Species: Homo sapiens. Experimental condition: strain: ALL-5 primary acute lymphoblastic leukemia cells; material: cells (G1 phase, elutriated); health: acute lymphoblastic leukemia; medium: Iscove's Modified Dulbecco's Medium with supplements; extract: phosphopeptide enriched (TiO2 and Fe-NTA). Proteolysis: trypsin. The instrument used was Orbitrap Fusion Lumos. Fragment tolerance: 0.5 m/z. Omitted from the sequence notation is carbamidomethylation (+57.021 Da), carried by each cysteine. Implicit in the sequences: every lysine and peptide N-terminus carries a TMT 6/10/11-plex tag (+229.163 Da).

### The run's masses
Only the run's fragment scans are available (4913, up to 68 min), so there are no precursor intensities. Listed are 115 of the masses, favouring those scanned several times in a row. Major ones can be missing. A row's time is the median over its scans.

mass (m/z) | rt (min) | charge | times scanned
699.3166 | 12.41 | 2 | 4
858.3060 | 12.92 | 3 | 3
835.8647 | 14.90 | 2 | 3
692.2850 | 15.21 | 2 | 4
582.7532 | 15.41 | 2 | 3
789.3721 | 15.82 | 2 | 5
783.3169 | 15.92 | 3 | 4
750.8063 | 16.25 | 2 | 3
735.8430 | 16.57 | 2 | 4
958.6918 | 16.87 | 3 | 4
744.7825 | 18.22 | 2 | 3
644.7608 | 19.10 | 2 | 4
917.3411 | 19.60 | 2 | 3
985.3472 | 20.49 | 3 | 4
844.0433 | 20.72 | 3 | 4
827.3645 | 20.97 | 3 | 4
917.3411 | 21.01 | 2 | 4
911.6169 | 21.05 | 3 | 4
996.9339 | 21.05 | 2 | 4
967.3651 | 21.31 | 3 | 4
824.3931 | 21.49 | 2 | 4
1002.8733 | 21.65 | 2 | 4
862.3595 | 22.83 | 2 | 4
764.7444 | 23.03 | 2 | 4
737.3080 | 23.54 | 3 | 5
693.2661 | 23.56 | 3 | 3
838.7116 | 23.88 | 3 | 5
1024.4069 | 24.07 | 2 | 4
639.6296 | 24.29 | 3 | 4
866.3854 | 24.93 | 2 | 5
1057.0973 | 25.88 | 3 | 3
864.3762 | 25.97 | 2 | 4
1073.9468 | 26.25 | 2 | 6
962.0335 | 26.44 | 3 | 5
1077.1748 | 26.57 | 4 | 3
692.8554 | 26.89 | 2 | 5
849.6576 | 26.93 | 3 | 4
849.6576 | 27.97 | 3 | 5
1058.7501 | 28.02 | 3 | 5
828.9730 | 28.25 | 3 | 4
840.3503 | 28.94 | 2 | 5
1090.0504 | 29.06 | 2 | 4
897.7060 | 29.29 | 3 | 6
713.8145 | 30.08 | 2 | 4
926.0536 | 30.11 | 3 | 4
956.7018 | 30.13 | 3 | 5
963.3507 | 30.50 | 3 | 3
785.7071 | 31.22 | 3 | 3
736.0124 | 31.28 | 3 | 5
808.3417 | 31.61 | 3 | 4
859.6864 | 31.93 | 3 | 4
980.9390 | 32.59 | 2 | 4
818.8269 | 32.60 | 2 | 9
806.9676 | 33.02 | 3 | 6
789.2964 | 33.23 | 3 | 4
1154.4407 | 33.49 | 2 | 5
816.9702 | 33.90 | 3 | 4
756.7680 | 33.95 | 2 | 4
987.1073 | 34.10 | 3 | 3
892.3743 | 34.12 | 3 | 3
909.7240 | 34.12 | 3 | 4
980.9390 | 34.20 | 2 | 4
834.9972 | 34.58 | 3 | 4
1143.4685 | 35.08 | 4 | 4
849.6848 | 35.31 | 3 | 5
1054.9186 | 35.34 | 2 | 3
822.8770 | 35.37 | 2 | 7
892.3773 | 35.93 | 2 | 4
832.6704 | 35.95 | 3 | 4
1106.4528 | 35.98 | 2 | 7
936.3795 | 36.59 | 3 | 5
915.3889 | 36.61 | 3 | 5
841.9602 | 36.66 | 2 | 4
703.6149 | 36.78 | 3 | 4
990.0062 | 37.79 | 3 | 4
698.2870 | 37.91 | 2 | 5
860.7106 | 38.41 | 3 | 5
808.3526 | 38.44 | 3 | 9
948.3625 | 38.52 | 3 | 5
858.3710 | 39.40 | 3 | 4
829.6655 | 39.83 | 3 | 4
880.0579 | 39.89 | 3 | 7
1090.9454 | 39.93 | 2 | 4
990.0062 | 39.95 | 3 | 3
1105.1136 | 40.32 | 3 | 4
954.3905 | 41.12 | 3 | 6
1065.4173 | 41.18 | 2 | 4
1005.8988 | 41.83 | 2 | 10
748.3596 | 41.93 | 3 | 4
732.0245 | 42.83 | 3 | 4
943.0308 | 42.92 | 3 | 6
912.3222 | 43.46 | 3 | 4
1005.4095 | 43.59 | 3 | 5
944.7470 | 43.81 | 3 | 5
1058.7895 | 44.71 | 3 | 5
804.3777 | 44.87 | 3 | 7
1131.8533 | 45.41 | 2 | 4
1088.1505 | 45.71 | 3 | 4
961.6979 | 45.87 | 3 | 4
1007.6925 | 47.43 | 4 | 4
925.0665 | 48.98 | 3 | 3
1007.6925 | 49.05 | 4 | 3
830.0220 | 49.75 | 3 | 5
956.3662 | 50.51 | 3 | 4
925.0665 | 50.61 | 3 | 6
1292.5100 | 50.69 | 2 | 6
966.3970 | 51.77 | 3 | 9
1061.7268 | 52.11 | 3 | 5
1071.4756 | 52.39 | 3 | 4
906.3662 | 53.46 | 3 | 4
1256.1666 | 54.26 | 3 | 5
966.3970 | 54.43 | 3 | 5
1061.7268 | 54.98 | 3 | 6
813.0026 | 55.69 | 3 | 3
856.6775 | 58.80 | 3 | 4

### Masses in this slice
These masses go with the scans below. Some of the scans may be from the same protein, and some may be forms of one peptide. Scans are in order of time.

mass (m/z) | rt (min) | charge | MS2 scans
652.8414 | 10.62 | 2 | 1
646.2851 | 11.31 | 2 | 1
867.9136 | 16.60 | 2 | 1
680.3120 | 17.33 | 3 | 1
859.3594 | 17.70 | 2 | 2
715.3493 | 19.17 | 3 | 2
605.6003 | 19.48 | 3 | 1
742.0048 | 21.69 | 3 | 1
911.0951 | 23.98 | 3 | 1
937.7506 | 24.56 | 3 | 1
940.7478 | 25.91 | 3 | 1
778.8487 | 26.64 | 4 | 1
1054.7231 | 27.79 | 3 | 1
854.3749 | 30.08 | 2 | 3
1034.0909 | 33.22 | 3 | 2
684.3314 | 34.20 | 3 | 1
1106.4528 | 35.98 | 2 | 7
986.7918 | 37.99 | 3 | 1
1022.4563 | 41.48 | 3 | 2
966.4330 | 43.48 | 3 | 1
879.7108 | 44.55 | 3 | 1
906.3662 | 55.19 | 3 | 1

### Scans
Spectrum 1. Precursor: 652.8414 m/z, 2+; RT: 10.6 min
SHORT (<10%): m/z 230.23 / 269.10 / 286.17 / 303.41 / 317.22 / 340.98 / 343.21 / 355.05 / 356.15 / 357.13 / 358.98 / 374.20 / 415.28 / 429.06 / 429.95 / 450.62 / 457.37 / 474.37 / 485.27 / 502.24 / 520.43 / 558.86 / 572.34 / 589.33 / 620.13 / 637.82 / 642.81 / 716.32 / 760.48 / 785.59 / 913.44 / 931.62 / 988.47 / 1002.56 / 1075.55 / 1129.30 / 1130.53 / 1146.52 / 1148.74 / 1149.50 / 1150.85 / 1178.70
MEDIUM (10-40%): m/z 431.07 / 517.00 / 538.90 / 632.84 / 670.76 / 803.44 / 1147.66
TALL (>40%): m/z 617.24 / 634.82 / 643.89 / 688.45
Candidate peptides:
1) SGQDVSQAQR, firm
Identified fragments: 572.34 (y5-NH3) | 617.24 (b4) | 643.89 (precursor-H2O^2) | 688.45 (y6) | 716.32 (b5) | 803.44 (y7 or b6) | 988.47 (y9) | 1002.56 (b8) | 1130.53 (b9)

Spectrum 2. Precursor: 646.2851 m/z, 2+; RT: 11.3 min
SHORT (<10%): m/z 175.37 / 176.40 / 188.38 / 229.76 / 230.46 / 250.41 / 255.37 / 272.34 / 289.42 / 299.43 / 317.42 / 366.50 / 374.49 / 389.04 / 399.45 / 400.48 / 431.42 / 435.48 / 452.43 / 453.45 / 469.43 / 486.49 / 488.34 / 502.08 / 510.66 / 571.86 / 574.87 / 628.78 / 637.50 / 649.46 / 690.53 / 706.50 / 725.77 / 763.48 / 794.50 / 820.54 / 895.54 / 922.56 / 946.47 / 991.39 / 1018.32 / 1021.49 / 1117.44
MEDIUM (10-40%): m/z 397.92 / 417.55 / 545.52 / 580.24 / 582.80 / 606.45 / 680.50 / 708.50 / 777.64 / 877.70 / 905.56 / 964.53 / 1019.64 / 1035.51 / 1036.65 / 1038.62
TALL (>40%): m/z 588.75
Candidate peptides:
1) SGGGGYS(+79.97)QNR, firm
Identified fragments: 272.34 (y2-NH3) | 317.42 (b1) | 417.55 (y3) | 431.42 (b3) | 486.49 (y4-H3PO4) | 488.34 (y9^2 or b4) | 545.52 (b5) | 637.50 (precursor-H2O^2) | 649.46 (y5-H3PO4) | 680.50 (a6) | 690.53 (b6-H2O) | 706.50 (y6-H3PO4) | 708.50 (b6) | 763.48 (y7-H3PO4) | 777.64 (b7-H3PO4) | 820.54 (y8-H3PO4) | 877.70 (y9-H3PO4) | 905.56 (b8-H3PO4) | 1019.64 (b9-H3PO4)

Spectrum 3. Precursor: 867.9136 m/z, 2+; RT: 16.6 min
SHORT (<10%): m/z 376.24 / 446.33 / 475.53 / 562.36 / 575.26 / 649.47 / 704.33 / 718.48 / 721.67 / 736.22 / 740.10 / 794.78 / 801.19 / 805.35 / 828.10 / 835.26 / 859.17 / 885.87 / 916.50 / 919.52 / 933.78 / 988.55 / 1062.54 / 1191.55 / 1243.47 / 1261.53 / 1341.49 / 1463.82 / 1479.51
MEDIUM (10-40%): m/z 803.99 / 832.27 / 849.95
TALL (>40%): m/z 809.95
Candidate peptides:
1) SEEEQSS(+79.97)SSVK, fair
2) SEEEQS(+79.97)SSSVK, speculative
Identified fragments (first sequence): 376.24 (y1) | 446.33 (b2) | 562.36 (y3) | 575.26 (b3) | 649.47 (y4) | 704.33 (b4) | 718.48 (y5-H3PO4) | 805.35 (y6-H3PO4) | 832.27 (b5) | 859.17 (precursor-H2O^2) | 919.52 (b6) | 988.55 (b7-H3PO4) | 1062.54 (y8-H3PO4) | 1191.55 (y9-H3PO4) | 1261.53 (b10-H3PO4) | 1341.49 (b10-H2O)

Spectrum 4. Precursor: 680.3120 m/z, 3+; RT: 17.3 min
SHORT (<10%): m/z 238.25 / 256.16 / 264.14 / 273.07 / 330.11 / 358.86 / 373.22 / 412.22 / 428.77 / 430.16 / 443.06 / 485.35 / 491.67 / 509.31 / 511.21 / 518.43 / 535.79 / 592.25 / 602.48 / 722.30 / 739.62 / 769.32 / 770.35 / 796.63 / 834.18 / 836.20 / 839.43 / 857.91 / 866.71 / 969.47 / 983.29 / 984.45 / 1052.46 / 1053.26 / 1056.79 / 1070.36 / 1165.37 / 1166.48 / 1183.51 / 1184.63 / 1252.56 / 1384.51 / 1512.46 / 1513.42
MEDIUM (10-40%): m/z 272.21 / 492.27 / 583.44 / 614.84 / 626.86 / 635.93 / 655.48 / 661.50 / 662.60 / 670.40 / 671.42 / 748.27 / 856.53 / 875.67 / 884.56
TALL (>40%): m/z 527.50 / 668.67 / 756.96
Candidate peptides:
1) NS(+79.97)PNNM(+15.99)SLSNQPGTPR, firm
Identified fragments: 272.21 (y2) | 373.22 (y3) | 428.77 (y8^2) | 430.16 (y4) | 485.35 (y9^2) | 492.27 (b6^2) | 509.31 (y5-H2O) | 511.21 (b2) | 527.50 (y5) | 535.79 (b7^2) | 583.44 (b8-H2O^2) | 592.25 (b8^2) | 602.48 (y11^2) | 626.86 (b9-H2O^2) | 635.93 (b9^2) | 655.48 (y6) | 722.30 (b4) | 748.27 (b11-H2O^2 or b11-NH3^2) | 756.96 (b11^2) | 769.32 (y7) | 770.35 (y7 isotope) | 834.18 (b13^2) | 856.53 (y8) | 875.67 (b14-H2O^2) | 884.56 (b14^2) | 969.47 (y9) | 983.29 (b6) | 984.45 (b6 isotope) | 1052.46 (b7-H2O) | 1053.26 (b7-H2O isotope) | 1056.79 (y10) | 1070.36 (b7) | 1183.51 (b8) | 1184.63 (b8 isotope) | 1384.51 (b10)

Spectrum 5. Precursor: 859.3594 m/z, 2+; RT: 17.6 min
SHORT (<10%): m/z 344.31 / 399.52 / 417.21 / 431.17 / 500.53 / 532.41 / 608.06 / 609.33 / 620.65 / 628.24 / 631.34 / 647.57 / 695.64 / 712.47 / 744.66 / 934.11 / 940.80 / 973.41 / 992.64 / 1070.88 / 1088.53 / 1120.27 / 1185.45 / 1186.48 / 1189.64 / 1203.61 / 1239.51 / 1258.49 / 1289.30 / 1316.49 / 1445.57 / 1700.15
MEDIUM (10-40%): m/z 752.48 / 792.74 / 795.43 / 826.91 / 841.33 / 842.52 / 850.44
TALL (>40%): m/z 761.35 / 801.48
Candidate peptides:
1) NSS(+79.97)QSEEDDIER, good
Identified fragments: 344.31 (b1) | 417.21 (y3) | 500.53 (b3-H3PO4) | 532.41 (y4) | 628.24 (b4-H3PO4) | 795.43 (b5-H2O) | 850.44 (precursor-H2O^2) | 973.41 (b7-H3PO4) | 992.64 (y8) | 1088.53 (b8-H3PO4) | 1186.48 (b8) | 1189.64 (y10-H3PO4) | 1203.61 (b9-H3PO4) | 1316.49 (b10-H3PO4) | 1445.57 (b11-H3PO4)

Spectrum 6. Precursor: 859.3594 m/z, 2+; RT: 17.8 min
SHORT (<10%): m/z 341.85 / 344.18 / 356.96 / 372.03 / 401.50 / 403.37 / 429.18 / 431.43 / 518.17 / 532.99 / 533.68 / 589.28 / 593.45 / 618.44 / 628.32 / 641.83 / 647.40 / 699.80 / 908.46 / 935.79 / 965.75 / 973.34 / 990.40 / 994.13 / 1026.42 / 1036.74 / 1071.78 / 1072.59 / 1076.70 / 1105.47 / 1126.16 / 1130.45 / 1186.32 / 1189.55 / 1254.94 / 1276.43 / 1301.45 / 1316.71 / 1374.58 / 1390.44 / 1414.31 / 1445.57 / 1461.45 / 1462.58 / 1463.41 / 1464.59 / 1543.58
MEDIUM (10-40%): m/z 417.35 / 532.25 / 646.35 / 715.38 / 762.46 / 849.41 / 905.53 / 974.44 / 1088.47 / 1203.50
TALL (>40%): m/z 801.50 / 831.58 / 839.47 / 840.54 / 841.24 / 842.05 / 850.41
The same precursor as scan 5 and at about the same time. A modification may sit on another residue here, which would move the fragments between the two sites. Shared peaks include scan 5's b1, b8, y3 and y4.
Candidate peptides:
1) NSSQS(+79.97)EEDDIER, firm
Identified fragments: 344.18 (b1) | 403.37 (a2) | 417.35 (y3) | 431.43 (b2) | 518.17 (b3) | 532.25 (y4) | 618.44 (a4) | 628.32 (b4-H2O) | 646.35 (b4) | 715.38 (b5-H3PO4) | 850.41 (precursor-H2O^2) | 905.53 (y7) | 973.34 (b7-H3PO4) | 974.44 (y8-H3PO4) | 1088.47 (b8-H3PO4) | 1186.32 (b8) | 1189.55 (y10-H3PO4) | 1203.50 (b9-H3PO4) | 1276.43 (y11-H3PO4) | 1301.45 (b9) | 1316.71 (b10-H3PO4) | 1374.58 (y11) | 1445.57 (b11-H3PO4) | 1543.58 (b11)

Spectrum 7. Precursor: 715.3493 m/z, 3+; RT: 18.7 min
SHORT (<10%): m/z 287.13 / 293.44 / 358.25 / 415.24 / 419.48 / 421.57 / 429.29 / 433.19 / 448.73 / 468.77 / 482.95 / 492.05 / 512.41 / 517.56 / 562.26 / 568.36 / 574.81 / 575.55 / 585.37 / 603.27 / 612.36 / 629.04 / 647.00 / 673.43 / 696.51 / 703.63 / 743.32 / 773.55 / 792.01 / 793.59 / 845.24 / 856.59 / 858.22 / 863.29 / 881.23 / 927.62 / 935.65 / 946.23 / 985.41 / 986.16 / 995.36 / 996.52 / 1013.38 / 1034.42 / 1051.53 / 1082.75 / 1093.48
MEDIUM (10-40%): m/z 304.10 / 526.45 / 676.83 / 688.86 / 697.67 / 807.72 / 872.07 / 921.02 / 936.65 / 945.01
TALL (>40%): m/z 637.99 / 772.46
Candidate peptides:
1) QARPGPQSPGS(+79.97)PLEEER, firm
Identified fragments: 304.10 (y2) | 358.25 (b1) | 429.29 (b2) | 433.19 (y3) | 482.95 (b7^2) | 526.45 (b8^2) | 562.26 (y4) | 568.36 (b3-NH3) | 574.81 (b9^2) | 585.37 (b3) | 603.27 (b10^2) | 637.99 (b11-H3PO4^2) | 772.46 (y6) | 773.55 (y6 isotope) | 792.01 (b13^2) | 807.72 (b14-H3PO4^2) | 856.59 (b14^2) | 872.07 (b15-H3PO4^2) | 921.02 (b15^2) | 936.65 (b16-H3PO4^2 or a7) | 985.41 (b16^2) | 995.36 (y9-H3PO4) | 1051.53 (b8) | 1093.48 (y9)

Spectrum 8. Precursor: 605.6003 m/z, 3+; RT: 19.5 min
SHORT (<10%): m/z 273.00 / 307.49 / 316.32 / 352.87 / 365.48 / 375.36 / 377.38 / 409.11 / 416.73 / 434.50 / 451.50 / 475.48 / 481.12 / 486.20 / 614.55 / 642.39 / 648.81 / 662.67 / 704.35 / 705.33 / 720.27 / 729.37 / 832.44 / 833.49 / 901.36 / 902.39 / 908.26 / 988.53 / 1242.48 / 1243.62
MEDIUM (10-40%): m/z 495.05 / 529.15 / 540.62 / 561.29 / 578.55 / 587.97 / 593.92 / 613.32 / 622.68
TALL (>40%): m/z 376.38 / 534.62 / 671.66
Candidate peptides:
1) SEEEQS(+79.97)SSS(+79.97)VK, tentative
2) SEEEQSS(+79.97)SS(+79.97)VK, speculative
3) SEEEQS(+79.97)SS(+79.97)SVK, speculative
Identified fragments (first sequence): 376.38 (y1) | 377.38 (y1 isotope) | 409.11 (y5^2) | 451.50 (b6-H3PO4^2) | 475.48 (y2) | 495.05 (b7-H3PO4^2) | 534.62 (b7-H2O^2) | 578.55 (b8-H2O^2) | 642.39 (y3) | 671.66 (b10-H3PO4^2) | 704.35 (b4) | 705.33 (b4 isotope) | 729.37 (y4) | 832.44 (b5) | 833.49 (b5 isotope) | 901.36 (b6-H3PO4) | 902.39 (b6-H3PO4 isotope) | 988.53 (b7-H3PO4) | 1242.48 (b9-H3PO4) | 1243.62 (b9-H3PO4 isotope)

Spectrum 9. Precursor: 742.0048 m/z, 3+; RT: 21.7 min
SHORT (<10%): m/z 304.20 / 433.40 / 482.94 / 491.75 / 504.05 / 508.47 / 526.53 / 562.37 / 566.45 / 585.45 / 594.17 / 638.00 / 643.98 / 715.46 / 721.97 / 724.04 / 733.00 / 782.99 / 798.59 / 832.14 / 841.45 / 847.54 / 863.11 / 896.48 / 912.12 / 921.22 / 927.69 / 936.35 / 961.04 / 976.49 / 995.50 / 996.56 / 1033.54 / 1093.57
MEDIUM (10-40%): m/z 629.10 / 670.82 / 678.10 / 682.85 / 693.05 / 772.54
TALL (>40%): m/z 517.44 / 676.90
Relative to scan 7, the neutral mass is about 79.97 Da heavier. Recurring here: that scan's b3, b7^2, y2, y3, y6 and y9. Moved by the same mass, divided by the ion's charge: that scan's b14^2 to 896.48, b15^2 to 961.04.
Candidate peptides:
1) QARPGPQS(+79.97)PGS(+79.97)PLEEER, firm
Identified fragments: 304.20 (y2) | 433.40 (y3) | 482.94 (b7^2) | 517.44 (b8-H3PO4^2) | 585.45 (b3) | 772.54 (y6) | 847.54 (b14-H3PO4^2) | 896.48 (b14^2) | 912.12 (b15-H3PO4^2) | 961.04 (b15^2) | 976.49 (b16-H3PO4^2) | 995.50 (y9-H3PO4) | 1093.57 (y9)

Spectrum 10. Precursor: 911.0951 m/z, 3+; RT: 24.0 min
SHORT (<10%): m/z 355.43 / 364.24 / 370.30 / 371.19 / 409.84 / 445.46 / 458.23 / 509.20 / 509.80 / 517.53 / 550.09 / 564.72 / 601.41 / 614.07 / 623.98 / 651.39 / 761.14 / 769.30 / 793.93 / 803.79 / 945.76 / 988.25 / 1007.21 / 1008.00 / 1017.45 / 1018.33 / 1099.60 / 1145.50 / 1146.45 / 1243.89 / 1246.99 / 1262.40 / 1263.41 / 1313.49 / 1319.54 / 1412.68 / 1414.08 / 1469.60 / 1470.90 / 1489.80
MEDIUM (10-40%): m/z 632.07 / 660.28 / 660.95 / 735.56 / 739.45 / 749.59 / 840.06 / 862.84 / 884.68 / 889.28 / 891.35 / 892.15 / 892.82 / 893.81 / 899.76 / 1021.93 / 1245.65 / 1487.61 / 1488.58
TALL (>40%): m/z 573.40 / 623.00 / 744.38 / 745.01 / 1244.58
Candidate peptides:
1) QENCGAQQVPAGPGTS(+79.97)TPPSSPVR, tentative
2) QENCGAQQVPAGPGTST(+79.97)PPSSPVR, tentative
Identified fragments (first sequence): 371.19 (y3) | 458.23 (y4) | 573.40 (a3 or b8^2) | 601.41 (b3) | 623.00 (b9^2 or y12-H2O^2) | 632.07 (y12^2) | 651.39 (y13-H2O^2) | 660.28 (y13^2) | 735.56 (b12^2 or y15-H2O^2) | 739.45 (y7) | 744.38 (y15^2) | 761.14 (b4) | 793.93 (y16^2) | 862.84 (b15^2) | 889.28 (b6) | 1007.21 (y9) | 1017.45 (b7) | 1018.33 (b7 isotope) | 1145.50 (b8) | 1146.45 (b8 isotope) | 1244.58 (b9) | 1245.65 (b9 isotope) | 1262.40 (y12) | 1263.41 (y12 isotope) | 1319.54 (y13) | 1412.68 (b11) | 1469.60 (b12) | 1487.61 (y15) | 1488.58 (y16-H3PO4)

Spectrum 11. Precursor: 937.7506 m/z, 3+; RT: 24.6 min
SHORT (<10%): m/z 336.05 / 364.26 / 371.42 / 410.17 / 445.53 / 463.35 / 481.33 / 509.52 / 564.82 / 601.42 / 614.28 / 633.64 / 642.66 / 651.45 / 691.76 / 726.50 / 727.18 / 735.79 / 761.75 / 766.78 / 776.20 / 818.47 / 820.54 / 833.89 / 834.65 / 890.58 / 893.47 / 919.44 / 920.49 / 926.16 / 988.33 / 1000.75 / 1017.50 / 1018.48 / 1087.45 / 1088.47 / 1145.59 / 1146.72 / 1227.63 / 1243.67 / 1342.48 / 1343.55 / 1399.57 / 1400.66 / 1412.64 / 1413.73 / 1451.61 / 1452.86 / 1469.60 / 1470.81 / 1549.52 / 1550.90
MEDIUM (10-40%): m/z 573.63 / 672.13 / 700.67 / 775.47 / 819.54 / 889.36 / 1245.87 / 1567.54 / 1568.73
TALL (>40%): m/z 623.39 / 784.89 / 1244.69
Candidate peptides:
1) QENCGAQQVPAGPGTS(+79.97)TPPSS(+79.97)PVR, tentative
2) QENCGAQQVPAGPGTST(+79.97)PPSS(+79.97)PVR, speculative
3) QENCGAQQVPAGPGT(+79.97)STPPSS(+79.97)PVR, speculative
4) QENCGAQQVPAGPGTS(+79.97)TPPS(+79.97)SPVR, speculative
Identified fragments (first sequence): 371.42 (y3) | 573.63 (b8^2 or a3) | 601.42 (b3) | 651.45 (y13-H3PO4^2) | 672.13 (y12^2) | 700.67 (y13^2) | 818.47 (b5) | 819.54 (y7) | 820.54 (y7 isotope) | 833.89 (y16^2) | 889.36 (b6) | 920.49 (y8) | 1017.50 (b7) | 1018.48 (b7 isotope) | 1087.45 (y9) | 1088.47 (y9 isotope) | 1145.59 (b8) | 1146.72 (b8 isotope) | 1244.69 (b9) | 1245.87 (b9 isotope) | 1342.48 (y12) | 1343.55 (y12 isotope) | 1399.57 (y13) | 1400.66 (y13 isotope) | 1412.64 (b11) | 1413.73 (b11 isotope) | 1470.81 (y14) | 1567.54 (y15) | 1568.73 (y15 isotope)

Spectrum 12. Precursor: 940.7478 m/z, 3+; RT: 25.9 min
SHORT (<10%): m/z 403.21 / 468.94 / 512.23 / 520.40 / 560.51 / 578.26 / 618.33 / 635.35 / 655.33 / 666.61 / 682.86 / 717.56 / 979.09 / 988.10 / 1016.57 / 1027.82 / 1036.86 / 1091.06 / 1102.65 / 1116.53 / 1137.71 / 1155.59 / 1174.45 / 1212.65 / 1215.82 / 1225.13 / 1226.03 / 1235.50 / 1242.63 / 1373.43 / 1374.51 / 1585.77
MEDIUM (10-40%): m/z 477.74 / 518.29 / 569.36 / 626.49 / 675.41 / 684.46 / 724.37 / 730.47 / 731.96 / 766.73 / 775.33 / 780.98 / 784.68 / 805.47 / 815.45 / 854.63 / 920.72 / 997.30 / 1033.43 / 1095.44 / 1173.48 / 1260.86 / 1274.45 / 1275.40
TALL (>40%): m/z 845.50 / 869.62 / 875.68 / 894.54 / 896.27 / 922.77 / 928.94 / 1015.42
Candidate peptides:
1) SRSLS(+79.97)NS(+79.97)NPDISGTPTSPDDEVR, speculative
2) SRS(+79.97)LSNS(+79.97)NPDISGTPTSPDDEVR, speculative
3) S(+79.97)RSLSNS(+79.97)NPDISGTPTSPDDEVR, speculative
4) SRS(+79.97)LS(+79.97)NSNPDISGTPTSPDDEVR, speculative
Identified fragments (first sequence): 403.21 (y3) | 477.74 (b6^2) | 512.23 (b7-H3PO4^2) | 518.29 (y4) | 560.51 (b3) | 569.36 (b8-H3PO4^2) | 578.26 (y11-H2O^2) | 655.33 (b4-H2O) | 675.41 (b10-H3PO4^2) | 724.37 (b10^2) | 730.47 (y6) | 731.96 (b11-H3PO4^2) | 775.33 (b12-H3PO4^2) | 780.98 (b11^2) | 815.45 (b12-H2O^2) | 854.63 (b14-H3PO4^2) | 894.54 (b14-H2O^2) | 997.30 (b17-H3PO4^2) | 1015.42 (y9) | 1016.57 (y9 isotope) | 1116.53 (y10) | 1137.71 (b8-H3PO4) | 1155.59 (y11-H2O) | 1173.48 (y11) | 1225.13 (b21-H3PO4^2) | 1235.50 (b8) | 1242.63 (y12-H2O) | 1260.86 (y12) | 1274.45 (b21^2 or b22-H3PO4^2) | 1585.77 (y15)

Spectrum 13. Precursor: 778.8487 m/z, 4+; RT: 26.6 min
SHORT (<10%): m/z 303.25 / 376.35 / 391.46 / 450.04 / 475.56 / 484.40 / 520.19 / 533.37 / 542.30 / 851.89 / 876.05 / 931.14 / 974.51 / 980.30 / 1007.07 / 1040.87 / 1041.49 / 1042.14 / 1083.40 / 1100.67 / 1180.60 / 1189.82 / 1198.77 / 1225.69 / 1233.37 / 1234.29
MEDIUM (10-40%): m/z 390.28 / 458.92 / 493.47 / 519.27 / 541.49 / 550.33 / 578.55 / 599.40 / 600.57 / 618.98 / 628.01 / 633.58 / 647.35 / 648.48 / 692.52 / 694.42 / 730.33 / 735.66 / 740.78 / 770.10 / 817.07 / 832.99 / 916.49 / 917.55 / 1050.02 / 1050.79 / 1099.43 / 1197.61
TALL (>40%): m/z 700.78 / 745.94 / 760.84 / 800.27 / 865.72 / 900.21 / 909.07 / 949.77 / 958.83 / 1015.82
Candidate peptides:
1) AETEEAAHSVSQEMSVNS(+79.97)PTAQESQR, firm
Identified fragments: 303.25 (y2) | 390.28 (y3) | 391.46 (y3 isotope) | 458.92 (y8^2) | 493.47 (y9-H3PO4^2) | 519.27 (y4) | 520.19 (y4 isotope) | 550.33 (y10-H3PO4^2) | 578.55 (b9^2) | 599.40 (y10^2) | 628.01 (b10^2) | 647.35 (y5) | 648.48 (y5 isotope) | 692.52 (y12^2) | 735.66 (b12^2) | 800.27 (b13^2) | 865.72 (b14^2) | 909.07 (b15^2) | 916.49 (y8) | 917.55 (y8 isotope) | 958.83 (b16^2) | 1015.82 (b17^2) | 1050.02 (b18-H3PO4^2) | 1083.40 (y9) | 1099.43 (y10-H3PO4 or b18^2) | 1180.60 (y10-NH3) | 1197.61 (y10)

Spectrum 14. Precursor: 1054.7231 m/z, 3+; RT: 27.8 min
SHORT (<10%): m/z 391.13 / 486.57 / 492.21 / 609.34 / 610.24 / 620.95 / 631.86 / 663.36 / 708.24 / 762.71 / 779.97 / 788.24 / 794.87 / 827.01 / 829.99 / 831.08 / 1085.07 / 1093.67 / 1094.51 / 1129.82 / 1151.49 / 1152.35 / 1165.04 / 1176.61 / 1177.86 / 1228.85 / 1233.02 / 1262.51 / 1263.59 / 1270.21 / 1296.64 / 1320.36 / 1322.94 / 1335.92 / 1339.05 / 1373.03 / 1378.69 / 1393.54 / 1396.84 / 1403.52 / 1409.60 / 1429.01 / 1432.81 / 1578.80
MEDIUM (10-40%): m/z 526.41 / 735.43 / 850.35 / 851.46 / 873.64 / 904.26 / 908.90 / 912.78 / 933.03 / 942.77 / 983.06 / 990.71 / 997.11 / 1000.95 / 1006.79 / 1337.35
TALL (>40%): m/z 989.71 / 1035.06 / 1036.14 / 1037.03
Candidate peptides:
1) QPAT(+79.97)PTAAES(+79.97)S(+79.97)EGEGEEGDDGGETESR, tentative
2) QPATPT(+79.97)AAES(+79.97)S(+79.97)EGEGEEGDDGGETESR, speculative
3) QPAT(+79.97)PT(+79.97)AAES(+79.97)SEGEGEEGDDGGETESR, speculative
4) QPAT(+79.97)PT(+79.97)AAESS(+79.97)EGEGEEGDDGGETESR, speculative
Identified fragments (first sequence): 391.13 (y3) | 492.21 (y4) | 526.41 (b3) | 609.34 (b4-H3PO4) | 735.43 (y7) | 827.01 (y16^2) | 850.35 (y8) | 851.46 (y8 isotope) | 904.26 (b14-H2O^2) | 933.03 (b15-H2O^2) | 1006.79 (b16^2) | 1151.49 (y11) | 1176.61 (b9) | 1270.21 (y24-H3PO4^2) | 1335.92 (b23^2) | 1337.35 (y13 or b24-H3PO4^2)

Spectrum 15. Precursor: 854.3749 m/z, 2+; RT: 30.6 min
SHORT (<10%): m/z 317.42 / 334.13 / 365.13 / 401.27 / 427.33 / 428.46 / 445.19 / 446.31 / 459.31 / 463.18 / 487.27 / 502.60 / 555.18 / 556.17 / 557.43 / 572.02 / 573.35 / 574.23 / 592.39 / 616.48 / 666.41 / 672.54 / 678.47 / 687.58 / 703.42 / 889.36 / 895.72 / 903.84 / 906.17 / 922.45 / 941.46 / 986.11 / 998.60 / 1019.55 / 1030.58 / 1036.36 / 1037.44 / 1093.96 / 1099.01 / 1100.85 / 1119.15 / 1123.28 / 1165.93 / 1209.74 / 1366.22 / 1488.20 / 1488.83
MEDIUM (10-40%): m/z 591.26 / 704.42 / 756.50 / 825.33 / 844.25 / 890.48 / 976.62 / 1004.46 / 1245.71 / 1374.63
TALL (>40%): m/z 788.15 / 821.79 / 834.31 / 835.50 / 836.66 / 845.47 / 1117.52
Candidate peptides:
1) SS(+79.97)TSFANIQENSN, fair
2) SSTS(+79.97)FANIQENSN, speculative
3) SST(+79.97)SFANIQENSN, speculative
4) S(+79.97)STSFANIQENSN, speculative
Identified fragments (first sequence): 334.13 (y3) | 445.19 (y4-H2O) | 446.31 (y4-NH3) | 463.18 (y4) | 487.27 (b3-H3PO4) | 573.35 (y5-H2O) | 574.23 (b4-H3PO4 or y5-NH3) | 591.26 (y5) | 592.39 (y5 isotope) | 704.42 (y6) | 845.47 (precursor-H2O^2) | 889.36 (y8) | 890.48 (b6) | 1004.46 (b7) | 1019.55 (b8-H3PO4) | 1036.36 (y9) | 1037.44 (y9 isotope) | 1117.52 (b8) | 1245.71 (b9) | 1374.63 (b10)

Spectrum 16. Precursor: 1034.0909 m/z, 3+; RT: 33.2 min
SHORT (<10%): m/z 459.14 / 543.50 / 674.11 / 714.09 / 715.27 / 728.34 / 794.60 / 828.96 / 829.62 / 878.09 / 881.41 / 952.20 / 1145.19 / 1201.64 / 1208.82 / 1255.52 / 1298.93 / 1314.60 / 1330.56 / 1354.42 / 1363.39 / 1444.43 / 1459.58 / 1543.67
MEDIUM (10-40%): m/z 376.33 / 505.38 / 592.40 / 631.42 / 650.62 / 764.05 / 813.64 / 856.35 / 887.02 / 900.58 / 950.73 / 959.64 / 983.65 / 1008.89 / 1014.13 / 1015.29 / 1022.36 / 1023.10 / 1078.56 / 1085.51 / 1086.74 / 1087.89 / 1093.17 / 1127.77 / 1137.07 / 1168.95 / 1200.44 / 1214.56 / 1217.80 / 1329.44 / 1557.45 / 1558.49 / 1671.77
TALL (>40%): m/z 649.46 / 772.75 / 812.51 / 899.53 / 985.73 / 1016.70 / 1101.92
Candidate peptides:
1) SES(+79.97)DQEDNDDINDNDWSYGSEK, fair
2) S(+79.97)ESDQEDNDDINDNDWSYGSEK, speculative
Identified fragments (first sequence): 376.33 (y1) | 505.38 (y2) | 543.50 (y7^2) | 592.40 (y3) | 631.42 (y4-H2O) | 649.46 (y4) | 650.62 (y4 isotope) | 728.34 (b4) | 772.75 (y11^2) | 812.51 (y5) | 813.64 (y5 isotope) | 828.96 (y12^2) | 856.35 (b5) | 881.41 (y6-H2O) | 899.53 (y6) | 900.58 (y6 isotope) | 950.73 (b14^2) | 959.64 (b15-H3PO4^2) | 1085.51 (y7) | 1145.19 (b17^2) | 1214.56 (b8) | 1217.80 (b18-H2O^2) | 1329.44 (b9) | 1330.56 (b9 isotope) | 1363.39 (b21^2) | 1444.43 (b10) | 1459.58 (b11-H3PO4) | 1543.67 (y11) | 1671.77 (b12)

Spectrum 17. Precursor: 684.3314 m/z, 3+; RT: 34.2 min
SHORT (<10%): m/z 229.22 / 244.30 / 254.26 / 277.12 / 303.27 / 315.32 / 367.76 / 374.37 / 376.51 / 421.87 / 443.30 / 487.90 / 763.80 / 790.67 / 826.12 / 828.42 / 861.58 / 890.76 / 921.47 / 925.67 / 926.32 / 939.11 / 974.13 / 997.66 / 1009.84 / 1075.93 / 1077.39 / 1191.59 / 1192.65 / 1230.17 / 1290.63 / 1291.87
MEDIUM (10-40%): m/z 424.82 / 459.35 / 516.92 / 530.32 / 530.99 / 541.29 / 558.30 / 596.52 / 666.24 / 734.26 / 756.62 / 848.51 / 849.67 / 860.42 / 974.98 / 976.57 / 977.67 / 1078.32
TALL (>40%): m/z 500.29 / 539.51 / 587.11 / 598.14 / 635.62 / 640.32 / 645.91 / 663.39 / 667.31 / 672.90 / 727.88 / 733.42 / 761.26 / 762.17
Candidate peptides:
1) NYILDQTNVYGS(+79.97)AQR, firm
Identified fragments: 303.27 (y2) | 374.37 (y3) | 421.87 (y7-H2O^2) | 424.82 (b5^2) | 443.30 (y4-H3PO4) | 487.90 (y8^2) | 500.29 (y5-H3PO4) | 530.32 (b7-H2O^2) | 539.51 (b7^2) | 541.29 (y4) | 596.52 (b8^2) | 598.14 (y5) | 645.91 (b9^2) | 663.39 (y6-H3PO4) | 667.31 (y12-H3PO4^2) | 733.42 (b4) | 734.26 (b4 isotope) | 761.26 (y6) | 763.80 (y13-H2O^2) | 790.67 (b12-H3PO4^2) | 826.12 (b13-H3PO4^2) | 848.51 (b5) | 849.67 (b5 isotope) | 860.42 (y7) | 861.58 (y7 isotope) | 939.11 (b14^2) | 976.57 (b6) | 977.67 (b6 isotope) | 1077.39 (b7) | 1191.59 (b8) | 1192.65 (b8 isotope) | 1290.63 (b9)

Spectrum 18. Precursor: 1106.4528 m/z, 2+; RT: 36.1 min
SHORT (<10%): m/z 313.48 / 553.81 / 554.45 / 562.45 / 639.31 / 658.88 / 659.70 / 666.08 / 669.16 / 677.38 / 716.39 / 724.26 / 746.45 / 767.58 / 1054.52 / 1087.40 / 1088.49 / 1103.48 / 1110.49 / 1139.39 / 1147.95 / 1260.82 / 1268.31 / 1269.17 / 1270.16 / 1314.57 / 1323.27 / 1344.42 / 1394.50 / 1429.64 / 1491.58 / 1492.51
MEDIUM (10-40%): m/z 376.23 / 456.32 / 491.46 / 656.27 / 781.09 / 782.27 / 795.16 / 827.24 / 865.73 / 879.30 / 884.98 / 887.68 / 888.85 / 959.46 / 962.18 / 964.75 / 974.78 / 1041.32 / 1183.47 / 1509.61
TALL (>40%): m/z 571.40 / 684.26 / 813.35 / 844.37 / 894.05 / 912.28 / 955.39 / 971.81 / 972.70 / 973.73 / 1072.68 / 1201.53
Candidate peptides: no peptide assigned

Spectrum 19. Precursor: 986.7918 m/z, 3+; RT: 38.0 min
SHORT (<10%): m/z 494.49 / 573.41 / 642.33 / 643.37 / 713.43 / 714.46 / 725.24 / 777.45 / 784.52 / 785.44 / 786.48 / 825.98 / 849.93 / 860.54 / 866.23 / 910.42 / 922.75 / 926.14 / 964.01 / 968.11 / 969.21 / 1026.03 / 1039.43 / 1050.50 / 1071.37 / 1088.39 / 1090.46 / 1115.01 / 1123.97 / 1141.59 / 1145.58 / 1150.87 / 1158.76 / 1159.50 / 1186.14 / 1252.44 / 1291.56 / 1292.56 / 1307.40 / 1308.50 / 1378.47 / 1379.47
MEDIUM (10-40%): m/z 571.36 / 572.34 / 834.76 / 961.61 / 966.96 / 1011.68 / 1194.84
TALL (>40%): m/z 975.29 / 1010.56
Candidate peptides:
1) NLDPDPEPPSPDS(+79.97)PTETFAAPAEVR, good
2) NLDPDPEPPS(+79.97)PDSPTETFAAPAEVR, speculative
Identified fragments (first sequence): 571.36 (y5) | 642.33 (y6) | 643.37 (y6 isotope) | 713.43 (y7) | 714.46 (y7 isotope) | 784.52 (b5) | 834.76 (y15^2) | 860.54 (y8) | 961.61 (y9) | 975.29 (y18^2) | 1010.56 (b7) | 1011.68 (b7 isotope) | 1194.84 (b20^2) | 1291.56 (b10) | 1292.56 (b10 isotope)

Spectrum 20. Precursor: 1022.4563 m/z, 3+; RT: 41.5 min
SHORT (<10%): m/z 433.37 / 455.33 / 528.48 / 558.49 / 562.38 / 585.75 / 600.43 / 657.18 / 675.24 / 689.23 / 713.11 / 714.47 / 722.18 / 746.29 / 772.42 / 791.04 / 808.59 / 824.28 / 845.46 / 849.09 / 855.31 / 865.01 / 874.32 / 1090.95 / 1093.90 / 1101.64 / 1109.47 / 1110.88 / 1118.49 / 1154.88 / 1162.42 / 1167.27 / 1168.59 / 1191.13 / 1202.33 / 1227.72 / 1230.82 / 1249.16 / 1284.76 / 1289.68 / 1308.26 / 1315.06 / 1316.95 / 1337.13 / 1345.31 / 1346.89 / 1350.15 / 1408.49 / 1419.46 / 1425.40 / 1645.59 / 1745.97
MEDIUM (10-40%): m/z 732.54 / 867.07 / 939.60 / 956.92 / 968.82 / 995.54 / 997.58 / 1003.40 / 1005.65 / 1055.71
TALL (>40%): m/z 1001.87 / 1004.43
Candidate peptides:
1) HGSGADS(+79.97)DYENTQS(+79.97)GDPLLGLEGK, tentative
2) HGS(+79.97)GADSDYENTQS(+79.97)GDPLLGLEGK, speculative
3) HGS(+79.97)GADS(+79.97)DYENTQSGDPLLGLEGK, speculative
Identified fragments (first sequence): 433.37 (y2) | 528.48 (y8^2) | 562.38 (y3) | 713.11 (y12-H3PO4^2) | 714.47 (y5-H2O) | 732.54 (y5) | 772.42 (b12^2) | 845.46 (y6) | 939.60 (b15-H2O^2) | 956.92 (b16-H3PO4^2) | 1055.71 (y8) | 1101.64 (b9-H3PO4) | 1110.88 (b18^2) | 1118.49 (b19-H3PO4^2) | 1227.72 (y10) | 1316.95 (b22^2)

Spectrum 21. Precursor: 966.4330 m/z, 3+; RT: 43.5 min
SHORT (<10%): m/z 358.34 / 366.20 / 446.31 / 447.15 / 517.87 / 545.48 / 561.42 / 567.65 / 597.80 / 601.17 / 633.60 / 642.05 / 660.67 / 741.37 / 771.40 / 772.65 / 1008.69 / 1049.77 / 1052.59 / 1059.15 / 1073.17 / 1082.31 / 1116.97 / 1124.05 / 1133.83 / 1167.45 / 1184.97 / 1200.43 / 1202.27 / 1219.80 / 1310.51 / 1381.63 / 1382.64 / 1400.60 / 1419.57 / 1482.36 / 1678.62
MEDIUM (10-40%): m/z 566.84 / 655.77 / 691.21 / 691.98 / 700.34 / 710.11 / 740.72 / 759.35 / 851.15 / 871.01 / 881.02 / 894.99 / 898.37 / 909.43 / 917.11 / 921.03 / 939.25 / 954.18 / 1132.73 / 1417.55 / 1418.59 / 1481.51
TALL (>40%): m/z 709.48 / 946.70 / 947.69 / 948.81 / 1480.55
Candidate peptides:
1) QPS(+79.97)EEDEWAVPTSPPS(+79.97)PEVGTIR, good
2) QPS(+79.97)EEDEWAVPTS(+79.97)PPSPEVGTIR, speculative
Identified fragments (first sequence): 358.34 (b1) | 446.31 (y4) | 517.87 (y10-H3PO4^2) | 545.48 (y5) | 561.42 (y11-H3PO4^2) | 566.84 (y10^2) | 655.77 (b8^2) | 691.21 (b9^2) | 700.34 (y13-H2O^2) | 709.48 (y13^2) | 710.11 (y14-H3PO4^2) | 740.72 (b11-H3PO4^2 or b10^2) | 759.35 (y14^2) | 771.40 (y7) | 1132.73 (y10) | 1133.83 (y10 isotope) | 1310.51 (b8) | 1381.63 (b9) | 1382.64 (b10-H3PO4) | 1400.60 (y13-NH3) | 1417.55 (y13) | 1418.59 (y13 isotope) | 1480.55 (b10) | 1481.51 (b10 isotope) | 1678.62 (b12)

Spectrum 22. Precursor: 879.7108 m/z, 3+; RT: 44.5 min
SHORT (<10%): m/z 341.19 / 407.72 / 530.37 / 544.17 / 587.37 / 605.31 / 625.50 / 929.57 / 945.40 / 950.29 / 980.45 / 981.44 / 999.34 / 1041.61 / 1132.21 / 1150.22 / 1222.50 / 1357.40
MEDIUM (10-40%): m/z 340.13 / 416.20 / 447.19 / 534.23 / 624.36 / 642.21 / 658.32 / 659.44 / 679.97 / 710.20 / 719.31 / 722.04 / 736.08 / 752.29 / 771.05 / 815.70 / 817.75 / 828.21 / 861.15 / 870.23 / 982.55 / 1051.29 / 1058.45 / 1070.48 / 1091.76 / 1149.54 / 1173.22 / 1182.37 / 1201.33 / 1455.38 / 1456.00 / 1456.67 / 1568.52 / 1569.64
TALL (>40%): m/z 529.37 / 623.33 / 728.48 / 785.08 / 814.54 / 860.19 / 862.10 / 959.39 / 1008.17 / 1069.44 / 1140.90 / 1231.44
Candidate peptides:
1) SVIEGVDEDS(+79.97)DISDDEPSVYSA, firm
Identified fragments: 340.13 (y3) | 407.72 (b6^2) | 416.20 (b2) | 529.37 (b3) | 530.37 (b3 isotope) | 587.37 (b9^2) | 605.31 (y6-H2O) | 623.33 (y6) | 624.36 (y6 isotope) | 658.32 (b4) | 659.44 (b4 isotope) | 719.31 (b11-H2O^2) | 728.48 (b11^2) | 736.08 (b12-H3PO4^2) | 752.29 (y7) | 785.08 (b12^2) | 814.54 (b6) | 815.70 (b6 isotope) | 828.21 (b13^2) | 929.57 (b7) | 959.39 (b16-H3PO4^2) | 982.55 (y9) | 1008.17 (b16^2) | 1041.61 (b8-NH3) | 1051.29 (b18-H3PO4^2 or y10-H2O) | 1058.45 (b8) | 1069.44 (y10) | 1070.48 (y10 isotope) | 1149.54 (b19^2) | 1182.37 (b20-H3PO4^2 or y11) | 1222.50 (b20-H2O^2 or b20-NH3^2) | 1231.44 (b20^2)

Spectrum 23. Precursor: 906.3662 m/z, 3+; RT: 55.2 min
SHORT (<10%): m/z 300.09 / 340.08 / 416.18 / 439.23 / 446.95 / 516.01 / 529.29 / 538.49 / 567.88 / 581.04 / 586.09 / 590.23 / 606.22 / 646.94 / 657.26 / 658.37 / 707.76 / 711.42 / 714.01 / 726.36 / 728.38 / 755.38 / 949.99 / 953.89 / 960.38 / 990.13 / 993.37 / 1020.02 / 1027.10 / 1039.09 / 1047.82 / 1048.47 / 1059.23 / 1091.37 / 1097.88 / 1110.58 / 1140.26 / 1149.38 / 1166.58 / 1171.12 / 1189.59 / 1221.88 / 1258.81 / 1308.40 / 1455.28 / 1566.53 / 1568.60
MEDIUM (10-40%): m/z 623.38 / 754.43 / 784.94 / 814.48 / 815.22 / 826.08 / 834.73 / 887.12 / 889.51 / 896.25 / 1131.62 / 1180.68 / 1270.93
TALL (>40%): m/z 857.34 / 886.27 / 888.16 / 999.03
Relative to scan 22, this peptide measures about 79.97 Da heavier. Recurring here: scan 22's b2, b3, b4, b6, b11^2, b12^2, y3 and y6. Shifted by that mass, divided by the ion's charge: scan 22's b19^2 to 1189.59, b20^2 to 1270.93, y10 to 1149.38.
Candidate peptides:
1) SVIEGVDEDS(+79.97)DIS(+79.97)DDEPSVYSA, good
Identified fragments: 340.08 (y3) | 416.18 (b2) | 439.23 (y4) | 529.29 (b3) | 623.38 (y6) | 658.37 (b4) | 728.38 (b11^2) | 784.94 (b12^2) | 814.48 (b6) | 999.03 (b16-H3PO4^2) | 1039.09 (b16-H2O^2) | 1149.38 (y10) | 1180.68 (b19-H2O^2) | 1189.59 (b19^2) | 1270.93 (b20^2) | 1568.60 (b12)

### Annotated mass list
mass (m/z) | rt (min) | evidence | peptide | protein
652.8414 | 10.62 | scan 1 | SGQDVSQAQR | NCF1B (or a close relative)
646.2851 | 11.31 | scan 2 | SGGGGYS(+79.97)QNR | HNRNPUL1
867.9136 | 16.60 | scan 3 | SEEEQSS(+79.97)SSVK (site uncertain) | HNRNPC
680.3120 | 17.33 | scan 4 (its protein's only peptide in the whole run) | NS(+79.97)PNNM(+15.99)SLSNQPGTPR | SSBP2 (rests on one peptide)
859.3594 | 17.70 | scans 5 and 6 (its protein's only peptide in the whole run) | NSSQS(+79.97)EEDDIER | BNIP3 (rests on one peptide)
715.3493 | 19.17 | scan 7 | QARPGPQSPGS(+79.97)PLEEER | NCF1B (or a close relative)
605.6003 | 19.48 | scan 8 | SEEEQS(+79.97)SSS(+79.97)VK (site uncertain) | HNRNPC
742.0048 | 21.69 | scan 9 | QARPGPQS(+79.97)PGS(+79.97)PLEEER | NCF1B (or a close relative)
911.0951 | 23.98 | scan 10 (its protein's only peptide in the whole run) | QENCGAQQVPAGPGTS(+79.97)TPPSSPVR (site uncertain) | DUS3L (rests on one peptide)
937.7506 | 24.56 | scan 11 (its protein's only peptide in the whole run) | QENCGAQQVPAGPGTS(+79.97)TPPSS(+79.97)PVR (site uncertain) | DUS3L (rests on one peptide)
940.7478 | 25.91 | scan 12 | SRSLS(+79.97)NS(+79.97)NPDISGTPTSPDDEVR (site uncertain) | DOCK7
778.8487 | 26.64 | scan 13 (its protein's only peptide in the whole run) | AETEEAAHSVSQEMSVNS(+79.97)PTAQESQR | ZBTB40 (rests on one peptide)
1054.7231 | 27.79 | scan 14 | QPAT(+79.97)PTAAES(+79.97)S(+79.97)EGEGEEGDDGGETESR (site uncertain) | WRNIP1
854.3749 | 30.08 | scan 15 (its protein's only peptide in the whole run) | SS(+79.97)TSFANIQENSN (site uncertain) | OSTM1 (rests on one peptide)
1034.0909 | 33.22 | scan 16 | SES(+79.97)DQEDNDDINDNDWSYGSEK (site uncertain) | ATXN7L3
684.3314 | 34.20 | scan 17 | NYILDQTNVYGS(+79.97)AQR | HNRNPUL1
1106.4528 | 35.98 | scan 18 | no label | -
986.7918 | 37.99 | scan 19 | NLDPDPEPPSPDS(+79.97)PTETFAAPAEVR (site uncertain) | SPINDOC
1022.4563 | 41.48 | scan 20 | HGSGADS(+79.97)DYENTQS(+79.97)GDPLLGLEGK (site uncertain) | GIT1
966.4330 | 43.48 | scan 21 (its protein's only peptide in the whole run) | QPS(+79.97)EEDEWAVPTSPPS(+79.97)PEVGTIR (site uncertain) | TBKBP1 (rests on one peptide)
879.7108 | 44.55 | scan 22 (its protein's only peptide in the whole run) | SVIEGVDEDS(+79.97)DISDDEPSVYSA | LMBRD1 (rests on one peptide)
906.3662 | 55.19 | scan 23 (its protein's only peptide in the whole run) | SVIEGVDEDS(+79.97)DIS(+79.97)DDEPSVYSA | LMBRD1 (rests on one peptide)

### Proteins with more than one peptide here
- Scans 1, 7 and 9: 2 peptides of Putative neutrophil cytosol factor 1B (NCF1B, A6NI72). These scans cover residues 284-293 and 339-355 of its 391 residues. Each could also come from a close relative.
- Scans 2 and 17: 2 peptides of Heterogeneous nuclear ribonucleoprotein U-like protein 1 (HNRNPUL1, Q9BUJ2). These scans cover residues 501-515 and 662-671 of its 856 residues.